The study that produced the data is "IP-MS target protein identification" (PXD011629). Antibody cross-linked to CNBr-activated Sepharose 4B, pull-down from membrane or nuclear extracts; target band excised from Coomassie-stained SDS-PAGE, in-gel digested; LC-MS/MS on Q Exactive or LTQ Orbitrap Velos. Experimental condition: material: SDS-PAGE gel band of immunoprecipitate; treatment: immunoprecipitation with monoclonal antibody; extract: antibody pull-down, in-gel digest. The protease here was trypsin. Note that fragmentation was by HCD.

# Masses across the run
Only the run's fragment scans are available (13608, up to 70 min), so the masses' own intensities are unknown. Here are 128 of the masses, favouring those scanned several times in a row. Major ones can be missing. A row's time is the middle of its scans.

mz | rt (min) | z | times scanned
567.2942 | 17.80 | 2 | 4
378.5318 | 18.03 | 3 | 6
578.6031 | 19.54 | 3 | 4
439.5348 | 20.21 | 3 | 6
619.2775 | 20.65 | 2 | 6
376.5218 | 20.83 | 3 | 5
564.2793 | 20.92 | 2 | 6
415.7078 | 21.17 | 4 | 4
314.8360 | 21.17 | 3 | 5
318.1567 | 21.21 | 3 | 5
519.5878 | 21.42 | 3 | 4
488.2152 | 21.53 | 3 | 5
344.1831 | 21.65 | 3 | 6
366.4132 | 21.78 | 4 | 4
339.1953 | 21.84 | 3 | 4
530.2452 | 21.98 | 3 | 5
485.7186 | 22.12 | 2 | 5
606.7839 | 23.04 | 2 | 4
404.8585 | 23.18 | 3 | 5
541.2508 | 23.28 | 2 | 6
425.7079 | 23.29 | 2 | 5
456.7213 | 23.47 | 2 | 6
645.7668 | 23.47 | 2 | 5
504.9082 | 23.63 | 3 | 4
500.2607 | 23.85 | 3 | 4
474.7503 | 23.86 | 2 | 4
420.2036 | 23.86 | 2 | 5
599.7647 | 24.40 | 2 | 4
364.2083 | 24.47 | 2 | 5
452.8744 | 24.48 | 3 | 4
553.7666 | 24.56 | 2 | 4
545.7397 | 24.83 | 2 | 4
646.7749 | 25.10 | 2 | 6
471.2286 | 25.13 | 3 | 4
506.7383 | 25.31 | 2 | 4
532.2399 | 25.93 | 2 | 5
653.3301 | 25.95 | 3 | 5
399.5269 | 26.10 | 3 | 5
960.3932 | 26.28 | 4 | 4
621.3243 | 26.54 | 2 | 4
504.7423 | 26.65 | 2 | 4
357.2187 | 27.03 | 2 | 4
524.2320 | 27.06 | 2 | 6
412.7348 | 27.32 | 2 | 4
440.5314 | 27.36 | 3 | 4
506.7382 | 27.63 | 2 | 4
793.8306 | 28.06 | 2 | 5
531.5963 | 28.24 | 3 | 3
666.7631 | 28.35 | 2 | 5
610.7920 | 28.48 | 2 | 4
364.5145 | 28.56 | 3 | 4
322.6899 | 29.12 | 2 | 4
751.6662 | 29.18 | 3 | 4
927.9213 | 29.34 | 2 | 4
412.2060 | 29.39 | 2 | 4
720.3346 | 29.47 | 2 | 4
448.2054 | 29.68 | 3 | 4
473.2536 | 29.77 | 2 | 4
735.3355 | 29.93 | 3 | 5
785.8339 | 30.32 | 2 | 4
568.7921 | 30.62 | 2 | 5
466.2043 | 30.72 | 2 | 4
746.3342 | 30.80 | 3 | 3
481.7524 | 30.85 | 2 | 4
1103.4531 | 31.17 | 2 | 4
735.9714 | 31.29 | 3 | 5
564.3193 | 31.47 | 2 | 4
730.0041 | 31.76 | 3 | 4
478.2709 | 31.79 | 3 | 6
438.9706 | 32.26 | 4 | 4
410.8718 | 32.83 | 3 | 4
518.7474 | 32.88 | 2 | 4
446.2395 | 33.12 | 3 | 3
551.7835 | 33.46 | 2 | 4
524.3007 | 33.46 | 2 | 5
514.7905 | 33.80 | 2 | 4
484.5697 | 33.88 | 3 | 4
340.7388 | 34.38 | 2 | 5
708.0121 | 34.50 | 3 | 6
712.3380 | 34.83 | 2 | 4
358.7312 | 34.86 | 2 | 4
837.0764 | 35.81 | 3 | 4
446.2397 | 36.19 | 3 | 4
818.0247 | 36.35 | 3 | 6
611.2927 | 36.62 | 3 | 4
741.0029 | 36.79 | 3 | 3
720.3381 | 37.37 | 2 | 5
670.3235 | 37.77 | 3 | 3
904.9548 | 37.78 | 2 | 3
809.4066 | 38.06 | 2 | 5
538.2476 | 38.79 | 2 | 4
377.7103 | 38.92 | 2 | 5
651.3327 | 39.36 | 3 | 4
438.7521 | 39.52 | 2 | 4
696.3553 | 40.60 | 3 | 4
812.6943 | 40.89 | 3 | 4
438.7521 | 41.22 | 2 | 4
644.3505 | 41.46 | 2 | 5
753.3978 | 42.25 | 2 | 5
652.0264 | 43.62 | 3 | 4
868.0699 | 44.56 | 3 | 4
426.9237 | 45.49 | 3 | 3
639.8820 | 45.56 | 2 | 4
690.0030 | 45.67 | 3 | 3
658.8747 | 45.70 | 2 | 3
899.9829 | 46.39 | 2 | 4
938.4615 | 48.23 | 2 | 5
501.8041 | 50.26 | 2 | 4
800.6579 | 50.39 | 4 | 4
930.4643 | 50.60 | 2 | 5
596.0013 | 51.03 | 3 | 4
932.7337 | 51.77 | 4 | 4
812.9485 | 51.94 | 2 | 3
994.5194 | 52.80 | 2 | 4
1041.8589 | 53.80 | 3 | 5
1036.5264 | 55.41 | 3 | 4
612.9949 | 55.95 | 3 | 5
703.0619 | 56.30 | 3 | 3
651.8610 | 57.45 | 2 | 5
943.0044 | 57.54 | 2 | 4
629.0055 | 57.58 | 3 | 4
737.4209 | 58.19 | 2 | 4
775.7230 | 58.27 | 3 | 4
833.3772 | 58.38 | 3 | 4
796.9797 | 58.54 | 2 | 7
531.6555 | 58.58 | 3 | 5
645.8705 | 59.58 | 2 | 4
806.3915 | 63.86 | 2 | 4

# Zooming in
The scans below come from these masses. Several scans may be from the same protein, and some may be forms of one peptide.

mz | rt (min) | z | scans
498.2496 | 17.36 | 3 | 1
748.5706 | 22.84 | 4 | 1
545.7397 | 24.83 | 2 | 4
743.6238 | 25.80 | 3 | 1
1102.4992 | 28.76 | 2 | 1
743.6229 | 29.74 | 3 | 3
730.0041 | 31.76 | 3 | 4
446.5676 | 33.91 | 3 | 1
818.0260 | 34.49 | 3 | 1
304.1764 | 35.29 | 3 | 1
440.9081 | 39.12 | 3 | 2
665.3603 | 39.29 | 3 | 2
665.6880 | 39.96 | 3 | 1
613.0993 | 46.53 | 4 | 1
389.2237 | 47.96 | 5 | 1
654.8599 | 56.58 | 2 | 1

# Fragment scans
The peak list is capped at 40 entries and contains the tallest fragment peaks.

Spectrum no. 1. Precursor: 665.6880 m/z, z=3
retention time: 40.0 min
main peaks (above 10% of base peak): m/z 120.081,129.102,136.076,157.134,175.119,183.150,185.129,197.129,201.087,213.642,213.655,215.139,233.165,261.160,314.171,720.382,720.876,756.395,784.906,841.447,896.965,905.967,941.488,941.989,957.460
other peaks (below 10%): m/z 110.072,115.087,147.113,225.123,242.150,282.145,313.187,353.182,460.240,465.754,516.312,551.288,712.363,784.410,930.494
Peak assignments: 175.12: y1+ +R, 516.31: y4+ +LVE, 930.49: y7+ +REE, 465.75: y7++, 720.88: y12++, 756.40: y13++ +A, 784.91: y14++ +G, 841.45: y15++ +I, 905.97: y16++ +E, 941.49: y17++ +A, 185.13: b2+ +LA, 314.17: b3+ +E, 712.36: y12-NH3++, 896.97: y16-H2O++, 157.13: a2+, 201.09: int. AE, 242.15: int. IQ, 941.99: y17++ isotope
Call: LAEIGAPIQGN[+0.9840]REELVER (confidence 0.50); else LAEIGAPIQ[+0.9840]GNREELVER (confidence 0.40)
Positional isomers that this scan does not fully resolve.
From: Splicing factor 3B subunit 2 (SF3B2, Q13435, Homo sapiens)

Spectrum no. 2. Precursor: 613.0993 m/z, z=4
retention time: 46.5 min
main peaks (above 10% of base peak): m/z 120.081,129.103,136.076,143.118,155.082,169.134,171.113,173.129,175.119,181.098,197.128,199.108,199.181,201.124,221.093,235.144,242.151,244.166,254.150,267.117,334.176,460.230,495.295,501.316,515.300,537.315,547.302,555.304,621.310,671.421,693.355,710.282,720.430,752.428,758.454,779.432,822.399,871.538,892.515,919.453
Peak assignments: 175.12: y1+ +R, 547.30: y10++, 752.43: y14++, 171.11: b2+ +VA, 242.15: b3+ +A, 495.30: b6+ +PVG, 515.30: y10-CH4SO++, 720.43: y14-CH4SO++, 143.12: a2+
Call: VAAPVGPVGPTPTVLPM[+15.9949]GAPVPRPR (confidence 0.90)
From: Splicing factor 3B subunit 2 (SF3B2, Q13435, Homo sapiens)

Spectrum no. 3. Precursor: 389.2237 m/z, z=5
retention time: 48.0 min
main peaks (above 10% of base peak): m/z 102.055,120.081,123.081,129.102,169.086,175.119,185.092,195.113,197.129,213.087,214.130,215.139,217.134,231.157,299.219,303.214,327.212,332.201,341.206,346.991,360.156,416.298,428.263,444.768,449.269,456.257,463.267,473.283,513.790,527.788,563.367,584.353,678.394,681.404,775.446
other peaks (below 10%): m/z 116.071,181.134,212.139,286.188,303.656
Peak assignments: 175.12: y1+ +R, 303.21: y2+ +K, 416.30: y3+ +I, 563.37: y4+ +F, 678.39: y5+ +D, 775.45: y6+ +P, 444.77: y7++ +L, 214.13: b2+ +RG, 327.21: b3+ +I, 456.26: b4+ +E, 584.35: b5+ +K, 681.40: b6+ +P, 341.21: b6++, 463.27: b8++ +PF, 527.79: b9++ +E, 286.19: y2-NH3+, 332.20: b6-H2O++, 299.22: a3+, 428.26: a4+, 185.09: int. PD-CO, 195.11: int. PP, 213.09: int. PD, 360.16: int. PDF, 102.06: immonium E, 120.08: immonium F
Call: RGIEKPPFELPDFIKR (confidence 0.99)
From: Splicing factor 3B subunit 2 (SF3B2, Q13435, Homo sapiens)

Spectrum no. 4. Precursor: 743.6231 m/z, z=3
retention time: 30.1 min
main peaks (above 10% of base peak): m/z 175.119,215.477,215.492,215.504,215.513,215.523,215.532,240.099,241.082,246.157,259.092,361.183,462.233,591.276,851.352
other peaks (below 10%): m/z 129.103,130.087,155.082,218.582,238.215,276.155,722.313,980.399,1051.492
Peak assignments: 175.12: y1+ +R, 246.16: y2+ +A, 361.18: y3+ +D, 462.23: y4+ +T, 591.28: y5+ +E, 722.31: y6+ +M, 851.35: y7+ +E, 980.40: y8+ +E, 240.10: b2-H2O+, 241.08: b2-NH3+
Call: QEEM[+15.9949]NSQQEEEEMETDAR (confidence 0.90)
From: Splicing factor 3B subunit 2 (SF3B2, Q13435, Homo sapiens)

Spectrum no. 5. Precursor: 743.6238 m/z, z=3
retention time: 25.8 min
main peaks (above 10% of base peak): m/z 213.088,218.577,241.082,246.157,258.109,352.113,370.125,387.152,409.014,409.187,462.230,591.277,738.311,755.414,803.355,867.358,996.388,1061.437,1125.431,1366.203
The same precursor as scan 4, but 4 min earlier. A modification may sit on another residue here, which would move the fragments between the two sites. Shared peaks include that scan's y2+, y4+ and y5+.
Peak assignments: 246.16: y2+ +AR, 462.23: y4+ +TD, 591.28: y5+ +E, 738.31: y6+ +M[+15.9949], 867.36: y7+ +E, 996.39: y8+ +E, 1125.43: y9+ +E, 258.11: b2+ +QE, 387.15: b3+ +E, 803.36: y7-CH4SO+, 1061.44: y9-CH4SO+, 241.08: b2-NH3+, 370.13: b3-NH3+
Call: QEEMNSQQEEEEM[+15.9949]ETDAR (confidence 0.99)
From: Splicing factor 3B subunit 2 (SF3B2, Q13435, Homo sapiens)

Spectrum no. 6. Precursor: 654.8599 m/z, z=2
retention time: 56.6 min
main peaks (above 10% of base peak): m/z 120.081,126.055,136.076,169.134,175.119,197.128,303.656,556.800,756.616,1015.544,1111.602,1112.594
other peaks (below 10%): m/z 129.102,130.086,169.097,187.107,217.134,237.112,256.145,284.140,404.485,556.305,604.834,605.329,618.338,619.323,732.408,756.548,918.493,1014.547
Peak assignments: 175.12: y1+ +R, 619.32: y5+, 732.41: y6+ +L, 918.49: y7+ +W, 1015.54: y8+ +P, 1112.59: y9+ +P, 556.80: y9++, 605.33: y10++ +P, 197.13: b2+ +VP, 169.13: a2+, 256.15: int. PW-CO, 284.14: int. PW
Call: VPPPWLIAMQ[+0.9840]R (confidence 0.90)
From: Splicing factor 3B subunit 2 (SF3B2, Q13435, Homo sapiens)

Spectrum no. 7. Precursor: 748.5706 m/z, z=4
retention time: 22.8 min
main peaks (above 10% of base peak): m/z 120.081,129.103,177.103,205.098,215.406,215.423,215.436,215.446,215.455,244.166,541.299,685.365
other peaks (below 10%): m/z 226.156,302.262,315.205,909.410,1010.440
Peak assignments: 244.17: y2+ +PK, 315.21: y3+ +A, 541.30: y5+ +PE, 909.41: y16++, 1010.44: y18++ +SD, 205.10: b2+ +GF, 129.10: y1-H2O+, 226.16: y2-H2O+, 177.10: a2+, 120.08: immonium F
Call: GFEEEHKDSDDDSSDDEQEKKPEAPK (confidence 0.60)
From: Splicing factor 3B subunit 2 (SF3B2, Q13435, Homo sapiens), if the peptide is right

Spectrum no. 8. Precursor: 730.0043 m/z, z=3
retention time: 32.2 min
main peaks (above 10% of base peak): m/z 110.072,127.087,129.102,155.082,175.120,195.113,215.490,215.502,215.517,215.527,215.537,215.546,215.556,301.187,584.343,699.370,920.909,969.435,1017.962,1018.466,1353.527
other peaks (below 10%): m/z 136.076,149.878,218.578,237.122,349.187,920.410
Peak assignments: 301.19: y3+ +GPK, 584.34: y6+ +PSV, 699.37: y7+ +D, 920.41: y17++, 155.08: b2+ +GP, 349.19: b4+ +PP, 129.10: y1-H2O+, 127.09: a2+, 195.11: int. PP, 920.91: y17++ isotope
Call: GPPPPPGDENREMDDPSVGPK (confidence 0.90)
From: Splicing factor 3B subunit 2 (SF3B2, Q13435, Homo sapiens)

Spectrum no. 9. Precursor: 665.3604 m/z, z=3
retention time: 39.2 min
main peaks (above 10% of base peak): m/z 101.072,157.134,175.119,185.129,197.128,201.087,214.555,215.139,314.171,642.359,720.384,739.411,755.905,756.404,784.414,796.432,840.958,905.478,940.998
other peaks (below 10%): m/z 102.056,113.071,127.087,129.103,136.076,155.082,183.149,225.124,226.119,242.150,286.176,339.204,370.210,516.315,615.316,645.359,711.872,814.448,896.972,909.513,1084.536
Peak assignments: 175.12: y1+ +R, 516.32: y4+ +LVE, 645.36: y5+ +E, 615.32: y10++, 720.38: y12++ +PI, 755.91: y13++ +A, 784.41: y14++ +G, 840.96: y15++ +I, 905.48: y16++ +E, 941.00: y17++ +A, 185.13: b2+ +LA, 314.17: b3+ +E, 796.43: b15++, 1084.54: y9-NH3+, 711.87: y12-NH3++, 896.97: y16-NH3++, 157.13: a2+, 286.18: a3+, 201.09: int. AE, 226.12: int. GAP, 242.15: int. IQ, 339.20: int. PIQ, 101.07: immonium Q, 102.06: immonium E, 756.40: y13++ isotope
Call: LAEIGAPIQGNREELVER (confidence 0.99)
From: Splicing factor 3B subunit 2 (SF3B2, Q13435, Homo sapiens)

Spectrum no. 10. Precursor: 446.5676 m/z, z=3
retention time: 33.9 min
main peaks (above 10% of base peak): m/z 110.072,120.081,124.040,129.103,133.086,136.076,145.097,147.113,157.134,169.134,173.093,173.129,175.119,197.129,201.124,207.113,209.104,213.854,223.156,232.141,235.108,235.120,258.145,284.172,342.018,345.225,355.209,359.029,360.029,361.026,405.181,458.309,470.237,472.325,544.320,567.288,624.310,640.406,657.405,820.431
Peak assignments: 147.11: y1+ +K, 284.17: y2+ +H, 355.21: y3+ +A, 470.24: y4+ +N[+0.9840], 567.29: y5+ +P, 624.31: y6+ +G, 820.43: y8+ +PV, 201.12: b2+ +IS, 129.10: y1-H2O+, 173.13: a2+, 258.15: int. SLG, 405.18: int. SLGM[+15.9949], 110.07: immonium H
Call: ISLGM[+15.9949]PVGPN[+0.9840]AHK (confidence 0.98)
From: Splicing factor 3B subunit 2 (SF3B2, Q13435, Homo sapiens)

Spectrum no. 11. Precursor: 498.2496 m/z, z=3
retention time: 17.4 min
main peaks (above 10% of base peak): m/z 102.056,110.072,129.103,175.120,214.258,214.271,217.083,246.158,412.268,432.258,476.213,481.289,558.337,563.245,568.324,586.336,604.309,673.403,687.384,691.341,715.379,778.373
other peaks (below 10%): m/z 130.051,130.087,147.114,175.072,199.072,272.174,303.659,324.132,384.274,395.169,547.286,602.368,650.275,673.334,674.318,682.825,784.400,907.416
Peak assignments: 147.11: y1+ +K, 432.26: y3+ +RE, 547.29: y4+ +D, 604.31: y5+ +G, 691.34: y6+ +S, 778.37: y7+ +S, 907.42: y8+ +E, 412.27: b4+, 586.34: b6+ +SS, 715.38: b7+ +E, 129.10: y1-H2O+, 130.09: y1-NH3+, 673.33: y6-H2O+, 674.32: y6-NH3+, 481.29: b5-H2O+, 568.32: b6-H2O+, 784.40: b8-H2O+, 384.27: a4+, 558.34: a6+, 687.38: a7+, 175.07: int. SS, 199.07: int. SE-H2O, 217.08: int. SE, 102.06: immonium E
Call: VRGVSSESSGDREK (confidence 0.99)
From: Splicing factor 3B subunit 2 (SF3B2, Q13435, Homo sapiens)

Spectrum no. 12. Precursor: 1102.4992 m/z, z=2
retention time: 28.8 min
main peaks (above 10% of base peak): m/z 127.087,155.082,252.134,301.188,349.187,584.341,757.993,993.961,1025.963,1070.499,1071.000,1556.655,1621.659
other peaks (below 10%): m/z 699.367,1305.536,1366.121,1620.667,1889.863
Against scan 8, this peptide measures about 15.99 Da heavier. The peaks in common include that scan's b2+, b4+, y3+, y6+ and y7+.
Peak assignments: 301.19: y3+ +GPK, 584.34: y6+ +PSV, 699.37: y7+ +D, 155.08: b2+ +GP, 252.13: b3+ +P, 349.19: b4+ +P, 1620.67: b15+, 1556.66: b15-CH4SO+, 127.09: a2+, 1070.50: precursor-CH4SO++, 1071.00: precursor-CH4SO++ isotope
Call: GPPPPPGDENREM[+15.9949]DDPSVGPK (confidence 0.90)
From: Splicing factor 3B subunit 2 (SF3B2, Q13435, Homo sapiens)

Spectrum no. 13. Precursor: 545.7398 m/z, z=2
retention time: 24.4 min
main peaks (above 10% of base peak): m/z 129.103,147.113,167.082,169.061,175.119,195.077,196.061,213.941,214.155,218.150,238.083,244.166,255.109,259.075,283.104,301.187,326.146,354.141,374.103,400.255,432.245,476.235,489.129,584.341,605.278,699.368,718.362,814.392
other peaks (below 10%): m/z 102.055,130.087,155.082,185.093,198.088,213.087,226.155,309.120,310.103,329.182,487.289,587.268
Relative to scan 12, the neutral mass is about 1113.52 Da lighter. Recurring here: that scan's y3+, y6+ and y7+.
Peak assignments: 147.11: y1+ +K, 244.17: y2+ +P, 301.19: y3+ +G, 400.26: y4+ +V, 487.29: y5+ +S, 584.34: y6+ +P, 699.37: y7+ +D, 814.39: y8+ +D, 129.10: y1-H2O+, 130.09: y1-NH3+, 226.16: y2-H2O+, 213.09: b2-CH4SO+, 259.08: b2-H2O+, 374.10: b3-H2O+, 489.13: b4-H2O+, 102.06: a1+
Call: EM[+15.9949]DDPSVGPK (confidence 0.99)
From: Splicing factor 3B subunit 2 (SF3B2, Q13435, Homo sapiens)

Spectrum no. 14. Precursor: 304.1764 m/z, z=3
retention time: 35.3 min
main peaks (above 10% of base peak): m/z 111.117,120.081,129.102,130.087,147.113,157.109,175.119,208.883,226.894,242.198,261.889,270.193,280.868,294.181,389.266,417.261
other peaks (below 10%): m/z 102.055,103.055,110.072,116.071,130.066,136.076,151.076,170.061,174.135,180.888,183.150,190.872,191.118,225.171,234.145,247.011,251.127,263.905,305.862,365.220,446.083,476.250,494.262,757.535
Peak assignments: 147.11: y1+ +K, 294.18: y2+ +F, 365.22: y3+ +A, 494.26: y4+ +E, 270.19: b2+ +RI, 417.26: b3+ +F, 129.10: y1-H2O+, 130.09: y1-NH3+, 476.25: y4-H2O+, 242.20: a2+, 389.27: a3+, 102.06: immonium E, 120.08: immonium F
Call: RIFEAFK (confidence 0.99)
From: Splicing factor 3B subunit 2 (SF3B2, Q13435, Homo sapiens)

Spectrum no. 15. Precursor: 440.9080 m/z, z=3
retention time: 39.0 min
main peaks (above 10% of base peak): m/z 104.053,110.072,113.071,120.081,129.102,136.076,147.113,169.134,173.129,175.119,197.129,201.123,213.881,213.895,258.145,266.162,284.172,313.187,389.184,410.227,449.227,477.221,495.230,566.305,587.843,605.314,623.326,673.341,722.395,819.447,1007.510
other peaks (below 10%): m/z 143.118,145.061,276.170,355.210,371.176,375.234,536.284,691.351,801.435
Against scan 10, this peptide measures about 16.98 Da lighter. Recurring here: that scan's b2+, y1+, y2+ and y3+.
Peak assignments: 147.11: y1+ +K, 284.17: y2+ +H, 355.21: y3+ +A, 566.31: y5+ +PN, 623.33: y6+ +G, 722.40: y7+ +V, 819.45: y8+ +P, 410.23: y8++, 1007.51: y10+ +GM, 201.12: b2+ +IS, 129.10: y1-H2O+, 266.16: y2-H2O+, 173.13: a2+, 169.13: int. PV-CO, 197.13: int. PV, 258.15: int. SLG, 389.18: int. SLGM, 536.28: int. PVGPNA, 104.05: immonium M, 110.07: immonium H
Call: ISLGMPVGPNAHK (confidence 0.99)
From: Splicing factor 3B subunit 2 (SF3B2, Q13435, Homo sapiens)

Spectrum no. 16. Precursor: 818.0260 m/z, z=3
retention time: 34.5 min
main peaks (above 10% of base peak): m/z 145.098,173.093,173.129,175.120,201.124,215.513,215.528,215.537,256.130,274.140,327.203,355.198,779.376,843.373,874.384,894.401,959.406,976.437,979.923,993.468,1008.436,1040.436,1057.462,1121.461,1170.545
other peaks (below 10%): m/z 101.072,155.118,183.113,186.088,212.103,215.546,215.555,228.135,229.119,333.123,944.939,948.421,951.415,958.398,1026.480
Peak assignments: 175.12: y1+ +R, 843.37: y7+, 958.40: y8+ +D, 1121.46: y9+ +Y, 874.38: y15++, 1040.44: y19++, 173.09: b2+ +TA, 274.14: b3+ +T, 1008.44: y19-CH4SO++, 256.13: b3-H2O+, 355.20: b4-H2O+, 145.10: a2+, 173.13: int. TV-CO, 183.11: int. TV-H2O, 186.09: int. GGA, 201.12: int. TV, 333.12: int. GGAM[+15.9949], 959.41: y8+ isotope
Call: TATVGGAM[+15.9949]MGSTHIYDM[+31.9898]STVMSR (confidence 0.25); else TATVGGAM[+15.9949]MGSTHIYDMSTVM[+31.9898]SR (confidence 0.10)
Positional isomers that this scan does not fully resolve.
From: Splicing factor 3B subunit 2 (SF3B2, Q13435, Homo sapiens), if the peptide is right

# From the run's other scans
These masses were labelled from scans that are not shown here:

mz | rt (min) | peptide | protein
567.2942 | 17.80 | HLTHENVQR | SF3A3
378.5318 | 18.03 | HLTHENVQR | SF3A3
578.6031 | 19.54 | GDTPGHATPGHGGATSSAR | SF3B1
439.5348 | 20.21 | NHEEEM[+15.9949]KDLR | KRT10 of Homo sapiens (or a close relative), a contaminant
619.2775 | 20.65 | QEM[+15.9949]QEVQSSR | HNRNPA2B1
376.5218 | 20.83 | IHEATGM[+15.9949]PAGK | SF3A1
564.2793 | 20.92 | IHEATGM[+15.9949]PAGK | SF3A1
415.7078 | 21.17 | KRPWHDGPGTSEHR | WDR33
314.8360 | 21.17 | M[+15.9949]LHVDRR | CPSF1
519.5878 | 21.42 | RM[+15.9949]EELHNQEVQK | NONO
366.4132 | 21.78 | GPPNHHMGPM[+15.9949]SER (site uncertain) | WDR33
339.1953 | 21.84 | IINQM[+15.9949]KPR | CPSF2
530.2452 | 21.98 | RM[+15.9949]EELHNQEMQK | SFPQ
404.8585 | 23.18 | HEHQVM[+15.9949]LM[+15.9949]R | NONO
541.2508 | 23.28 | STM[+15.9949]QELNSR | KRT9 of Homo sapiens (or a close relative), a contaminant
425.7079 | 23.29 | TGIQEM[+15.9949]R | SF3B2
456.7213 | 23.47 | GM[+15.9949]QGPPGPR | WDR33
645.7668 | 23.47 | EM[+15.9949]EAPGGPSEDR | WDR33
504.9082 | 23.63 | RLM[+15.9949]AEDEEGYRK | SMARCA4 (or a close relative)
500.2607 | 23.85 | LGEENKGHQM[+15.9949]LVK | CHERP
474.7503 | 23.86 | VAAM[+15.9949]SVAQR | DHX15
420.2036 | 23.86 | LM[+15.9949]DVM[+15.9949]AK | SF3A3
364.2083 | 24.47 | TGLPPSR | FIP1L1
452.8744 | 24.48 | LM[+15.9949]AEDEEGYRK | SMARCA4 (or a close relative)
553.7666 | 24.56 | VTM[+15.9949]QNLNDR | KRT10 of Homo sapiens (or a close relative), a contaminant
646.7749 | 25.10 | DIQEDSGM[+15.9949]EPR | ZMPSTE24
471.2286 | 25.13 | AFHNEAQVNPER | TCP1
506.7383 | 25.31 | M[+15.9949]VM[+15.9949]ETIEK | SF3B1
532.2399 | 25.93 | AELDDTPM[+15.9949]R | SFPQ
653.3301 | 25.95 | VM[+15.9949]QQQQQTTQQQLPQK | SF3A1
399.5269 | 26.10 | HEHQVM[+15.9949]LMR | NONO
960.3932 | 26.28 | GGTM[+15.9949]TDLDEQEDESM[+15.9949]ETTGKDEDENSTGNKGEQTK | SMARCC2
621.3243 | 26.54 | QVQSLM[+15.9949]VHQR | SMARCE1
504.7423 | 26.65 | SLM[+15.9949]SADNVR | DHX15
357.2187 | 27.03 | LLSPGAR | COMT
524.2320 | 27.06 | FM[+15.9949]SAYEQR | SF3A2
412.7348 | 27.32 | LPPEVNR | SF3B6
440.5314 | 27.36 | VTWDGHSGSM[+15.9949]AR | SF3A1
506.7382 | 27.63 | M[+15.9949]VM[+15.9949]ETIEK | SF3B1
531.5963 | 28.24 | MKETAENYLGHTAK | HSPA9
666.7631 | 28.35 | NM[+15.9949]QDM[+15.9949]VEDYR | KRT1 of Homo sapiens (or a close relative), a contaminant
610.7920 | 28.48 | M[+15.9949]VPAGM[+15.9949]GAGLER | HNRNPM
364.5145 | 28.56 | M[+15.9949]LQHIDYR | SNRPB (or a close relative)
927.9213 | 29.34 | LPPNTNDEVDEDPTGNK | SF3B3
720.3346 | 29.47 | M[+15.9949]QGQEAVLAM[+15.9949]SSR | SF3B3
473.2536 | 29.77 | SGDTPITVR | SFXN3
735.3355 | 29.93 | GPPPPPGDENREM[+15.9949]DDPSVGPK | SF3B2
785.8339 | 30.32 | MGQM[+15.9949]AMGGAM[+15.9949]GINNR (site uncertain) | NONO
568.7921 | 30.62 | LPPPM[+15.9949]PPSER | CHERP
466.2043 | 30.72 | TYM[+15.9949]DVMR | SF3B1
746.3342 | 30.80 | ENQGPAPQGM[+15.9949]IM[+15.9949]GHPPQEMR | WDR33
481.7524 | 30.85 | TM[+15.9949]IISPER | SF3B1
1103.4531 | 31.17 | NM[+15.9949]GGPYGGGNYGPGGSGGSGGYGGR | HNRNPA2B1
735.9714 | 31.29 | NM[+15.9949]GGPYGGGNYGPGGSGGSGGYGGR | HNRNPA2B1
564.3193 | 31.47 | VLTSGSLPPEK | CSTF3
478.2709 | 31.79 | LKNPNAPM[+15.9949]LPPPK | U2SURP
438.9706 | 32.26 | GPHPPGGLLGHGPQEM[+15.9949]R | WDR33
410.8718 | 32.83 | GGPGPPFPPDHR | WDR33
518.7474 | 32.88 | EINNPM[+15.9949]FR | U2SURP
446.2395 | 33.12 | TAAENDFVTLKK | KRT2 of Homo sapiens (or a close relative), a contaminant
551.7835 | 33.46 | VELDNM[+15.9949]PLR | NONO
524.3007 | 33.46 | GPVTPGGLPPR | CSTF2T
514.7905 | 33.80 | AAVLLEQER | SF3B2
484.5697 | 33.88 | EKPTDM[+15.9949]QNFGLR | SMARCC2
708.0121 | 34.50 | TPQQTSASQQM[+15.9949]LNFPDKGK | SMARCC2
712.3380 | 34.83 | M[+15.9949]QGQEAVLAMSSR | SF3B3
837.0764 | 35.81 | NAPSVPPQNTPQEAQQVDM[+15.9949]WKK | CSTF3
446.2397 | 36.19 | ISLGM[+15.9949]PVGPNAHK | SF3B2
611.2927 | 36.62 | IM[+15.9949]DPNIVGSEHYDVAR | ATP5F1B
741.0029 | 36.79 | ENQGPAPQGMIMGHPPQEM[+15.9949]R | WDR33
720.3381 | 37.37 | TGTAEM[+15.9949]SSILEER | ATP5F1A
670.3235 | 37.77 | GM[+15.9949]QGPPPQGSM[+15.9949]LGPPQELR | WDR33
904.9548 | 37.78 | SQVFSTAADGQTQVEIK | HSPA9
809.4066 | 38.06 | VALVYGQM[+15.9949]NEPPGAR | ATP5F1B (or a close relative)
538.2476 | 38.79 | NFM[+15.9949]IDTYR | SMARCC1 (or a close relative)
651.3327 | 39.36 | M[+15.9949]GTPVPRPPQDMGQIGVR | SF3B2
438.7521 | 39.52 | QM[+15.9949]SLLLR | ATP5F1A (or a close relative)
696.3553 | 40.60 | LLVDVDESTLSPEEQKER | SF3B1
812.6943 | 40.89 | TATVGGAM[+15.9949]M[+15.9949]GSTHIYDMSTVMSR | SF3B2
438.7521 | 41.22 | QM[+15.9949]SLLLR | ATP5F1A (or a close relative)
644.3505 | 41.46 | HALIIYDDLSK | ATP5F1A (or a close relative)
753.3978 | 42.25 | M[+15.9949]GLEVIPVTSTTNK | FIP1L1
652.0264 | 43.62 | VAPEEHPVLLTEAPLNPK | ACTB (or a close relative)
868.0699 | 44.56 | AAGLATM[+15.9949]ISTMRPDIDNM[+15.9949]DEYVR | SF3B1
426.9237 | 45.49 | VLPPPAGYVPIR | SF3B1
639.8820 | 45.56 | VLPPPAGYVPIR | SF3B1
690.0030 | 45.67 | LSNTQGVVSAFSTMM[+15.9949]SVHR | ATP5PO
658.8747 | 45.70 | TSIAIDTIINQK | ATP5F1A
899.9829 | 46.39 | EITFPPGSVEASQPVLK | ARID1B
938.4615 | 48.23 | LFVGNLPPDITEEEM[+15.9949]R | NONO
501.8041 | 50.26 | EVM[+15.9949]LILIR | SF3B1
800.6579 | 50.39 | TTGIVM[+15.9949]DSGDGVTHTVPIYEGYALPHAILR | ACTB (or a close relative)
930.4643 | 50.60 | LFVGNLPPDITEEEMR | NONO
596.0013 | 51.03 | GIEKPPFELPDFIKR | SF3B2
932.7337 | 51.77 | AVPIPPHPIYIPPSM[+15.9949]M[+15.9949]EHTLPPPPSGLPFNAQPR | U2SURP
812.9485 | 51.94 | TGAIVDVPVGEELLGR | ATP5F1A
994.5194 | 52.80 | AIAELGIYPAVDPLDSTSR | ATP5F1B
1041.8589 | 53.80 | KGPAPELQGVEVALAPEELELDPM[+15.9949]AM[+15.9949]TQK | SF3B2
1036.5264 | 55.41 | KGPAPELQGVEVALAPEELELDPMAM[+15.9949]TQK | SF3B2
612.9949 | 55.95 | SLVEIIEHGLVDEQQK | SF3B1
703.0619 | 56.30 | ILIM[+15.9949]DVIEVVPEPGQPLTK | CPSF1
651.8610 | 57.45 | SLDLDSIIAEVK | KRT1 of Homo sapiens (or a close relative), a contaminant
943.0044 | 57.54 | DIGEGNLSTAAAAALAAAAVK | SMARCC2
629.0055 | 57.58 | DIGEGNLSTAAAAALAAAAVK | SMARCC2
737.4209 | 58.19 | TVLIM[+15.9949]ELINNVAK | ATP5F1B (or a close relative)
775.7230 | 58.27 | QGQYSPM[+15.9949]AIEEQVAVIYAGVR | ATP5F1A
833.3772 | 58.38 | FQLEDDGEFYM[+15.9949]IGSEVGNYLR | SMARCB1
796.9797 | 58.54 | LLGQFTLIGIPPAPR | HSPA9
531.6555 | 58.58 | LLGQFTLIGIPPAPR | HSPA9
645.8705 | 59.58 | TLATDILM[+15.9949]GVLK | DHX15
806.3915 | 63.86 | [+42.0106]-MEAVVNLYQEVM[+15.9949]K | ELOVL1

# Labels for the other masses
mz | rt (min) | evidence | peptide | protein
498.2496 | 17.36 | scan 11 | VRGVSSESSGDREK | SF3B2
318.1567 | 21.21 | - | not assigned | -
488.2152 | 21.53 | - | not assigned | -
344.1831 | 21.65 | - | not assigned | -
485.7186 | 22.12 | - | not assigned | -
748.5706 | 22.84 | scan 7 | GFEEEHKDSDDDSSDDEQEKKPEAPK (uncertain) | SF3B2, if the peptide is right
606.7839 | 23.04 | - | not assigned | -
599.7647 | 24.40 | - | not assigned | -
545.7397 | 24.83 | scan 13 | EM[+15.9949]DDPSVGPK | SF3B2
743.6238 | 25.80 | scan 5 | QEEMNSQQEEEEM[+15.9949]ETDAR | SF3B2
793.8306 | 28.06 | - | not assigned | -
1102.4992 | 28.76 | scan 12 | GPPPPPGDENREM[+15.9949]DDPSVGPK | SF3B2
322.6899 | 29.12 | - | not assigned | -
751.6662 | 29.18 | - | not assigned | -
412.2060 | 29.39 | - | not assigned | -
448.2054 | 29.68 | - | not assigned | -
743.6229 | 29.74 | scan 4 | QEEM[+15.9949]NSQQEEEEMETDAR | SF3B2
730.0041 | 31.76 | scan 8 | GPPPPPGDENREMDDPSVGPK | SF3B2
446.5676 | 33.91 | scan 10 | ISLGM[+15.9949]PVGPN[+0.9840]AHK | SF3B2
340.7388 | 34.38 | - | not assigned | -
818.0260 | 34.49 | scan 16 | TATVGGAM[+15.9949]MGSTHIYDM[+31.9898]STVMSR (only a guess) | SF3B2, if the peptide is right
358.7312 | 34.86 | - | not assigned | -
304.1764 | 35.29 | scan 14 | RIFEAFK | SF3B2
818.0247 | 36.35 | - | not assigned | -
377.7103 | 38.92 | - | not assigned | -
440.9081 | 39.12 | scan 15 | ISLGMPVGPNAHK | SF3B2
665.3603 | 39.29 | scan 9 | LAEIGAPIQGNREELVER | SF3B2
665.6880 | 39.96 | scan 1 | LAEIGAPIQGN[+0.9840]REELVER (site uncertain) | SF3B2
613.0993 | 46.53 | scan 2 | VAAPVGPVGPTPTVLPM[+15.9949]GAPVPRPR | SF3B2
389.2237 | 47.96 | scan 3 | RGIEKPPFELPDFIKR | SF3B2
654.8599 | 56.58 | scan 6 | VPPPWLIAMQ[+0.9840]R | SF3B2

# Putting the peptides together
- Scans 1, 2, 3, 4, 5, 6, 8, 9, 10, 11, 12, 13, 14 and 15: 10 peptides of Splicing factor 3B subunit 2 (SF3B2, Q13435, Homo sapiens). These scans cover residues 36-53, 223-268, 284-301, 339-352, 388-394, 515-530 and 615-638 of its 895 residues. Scans 7 and 16 may belong here too.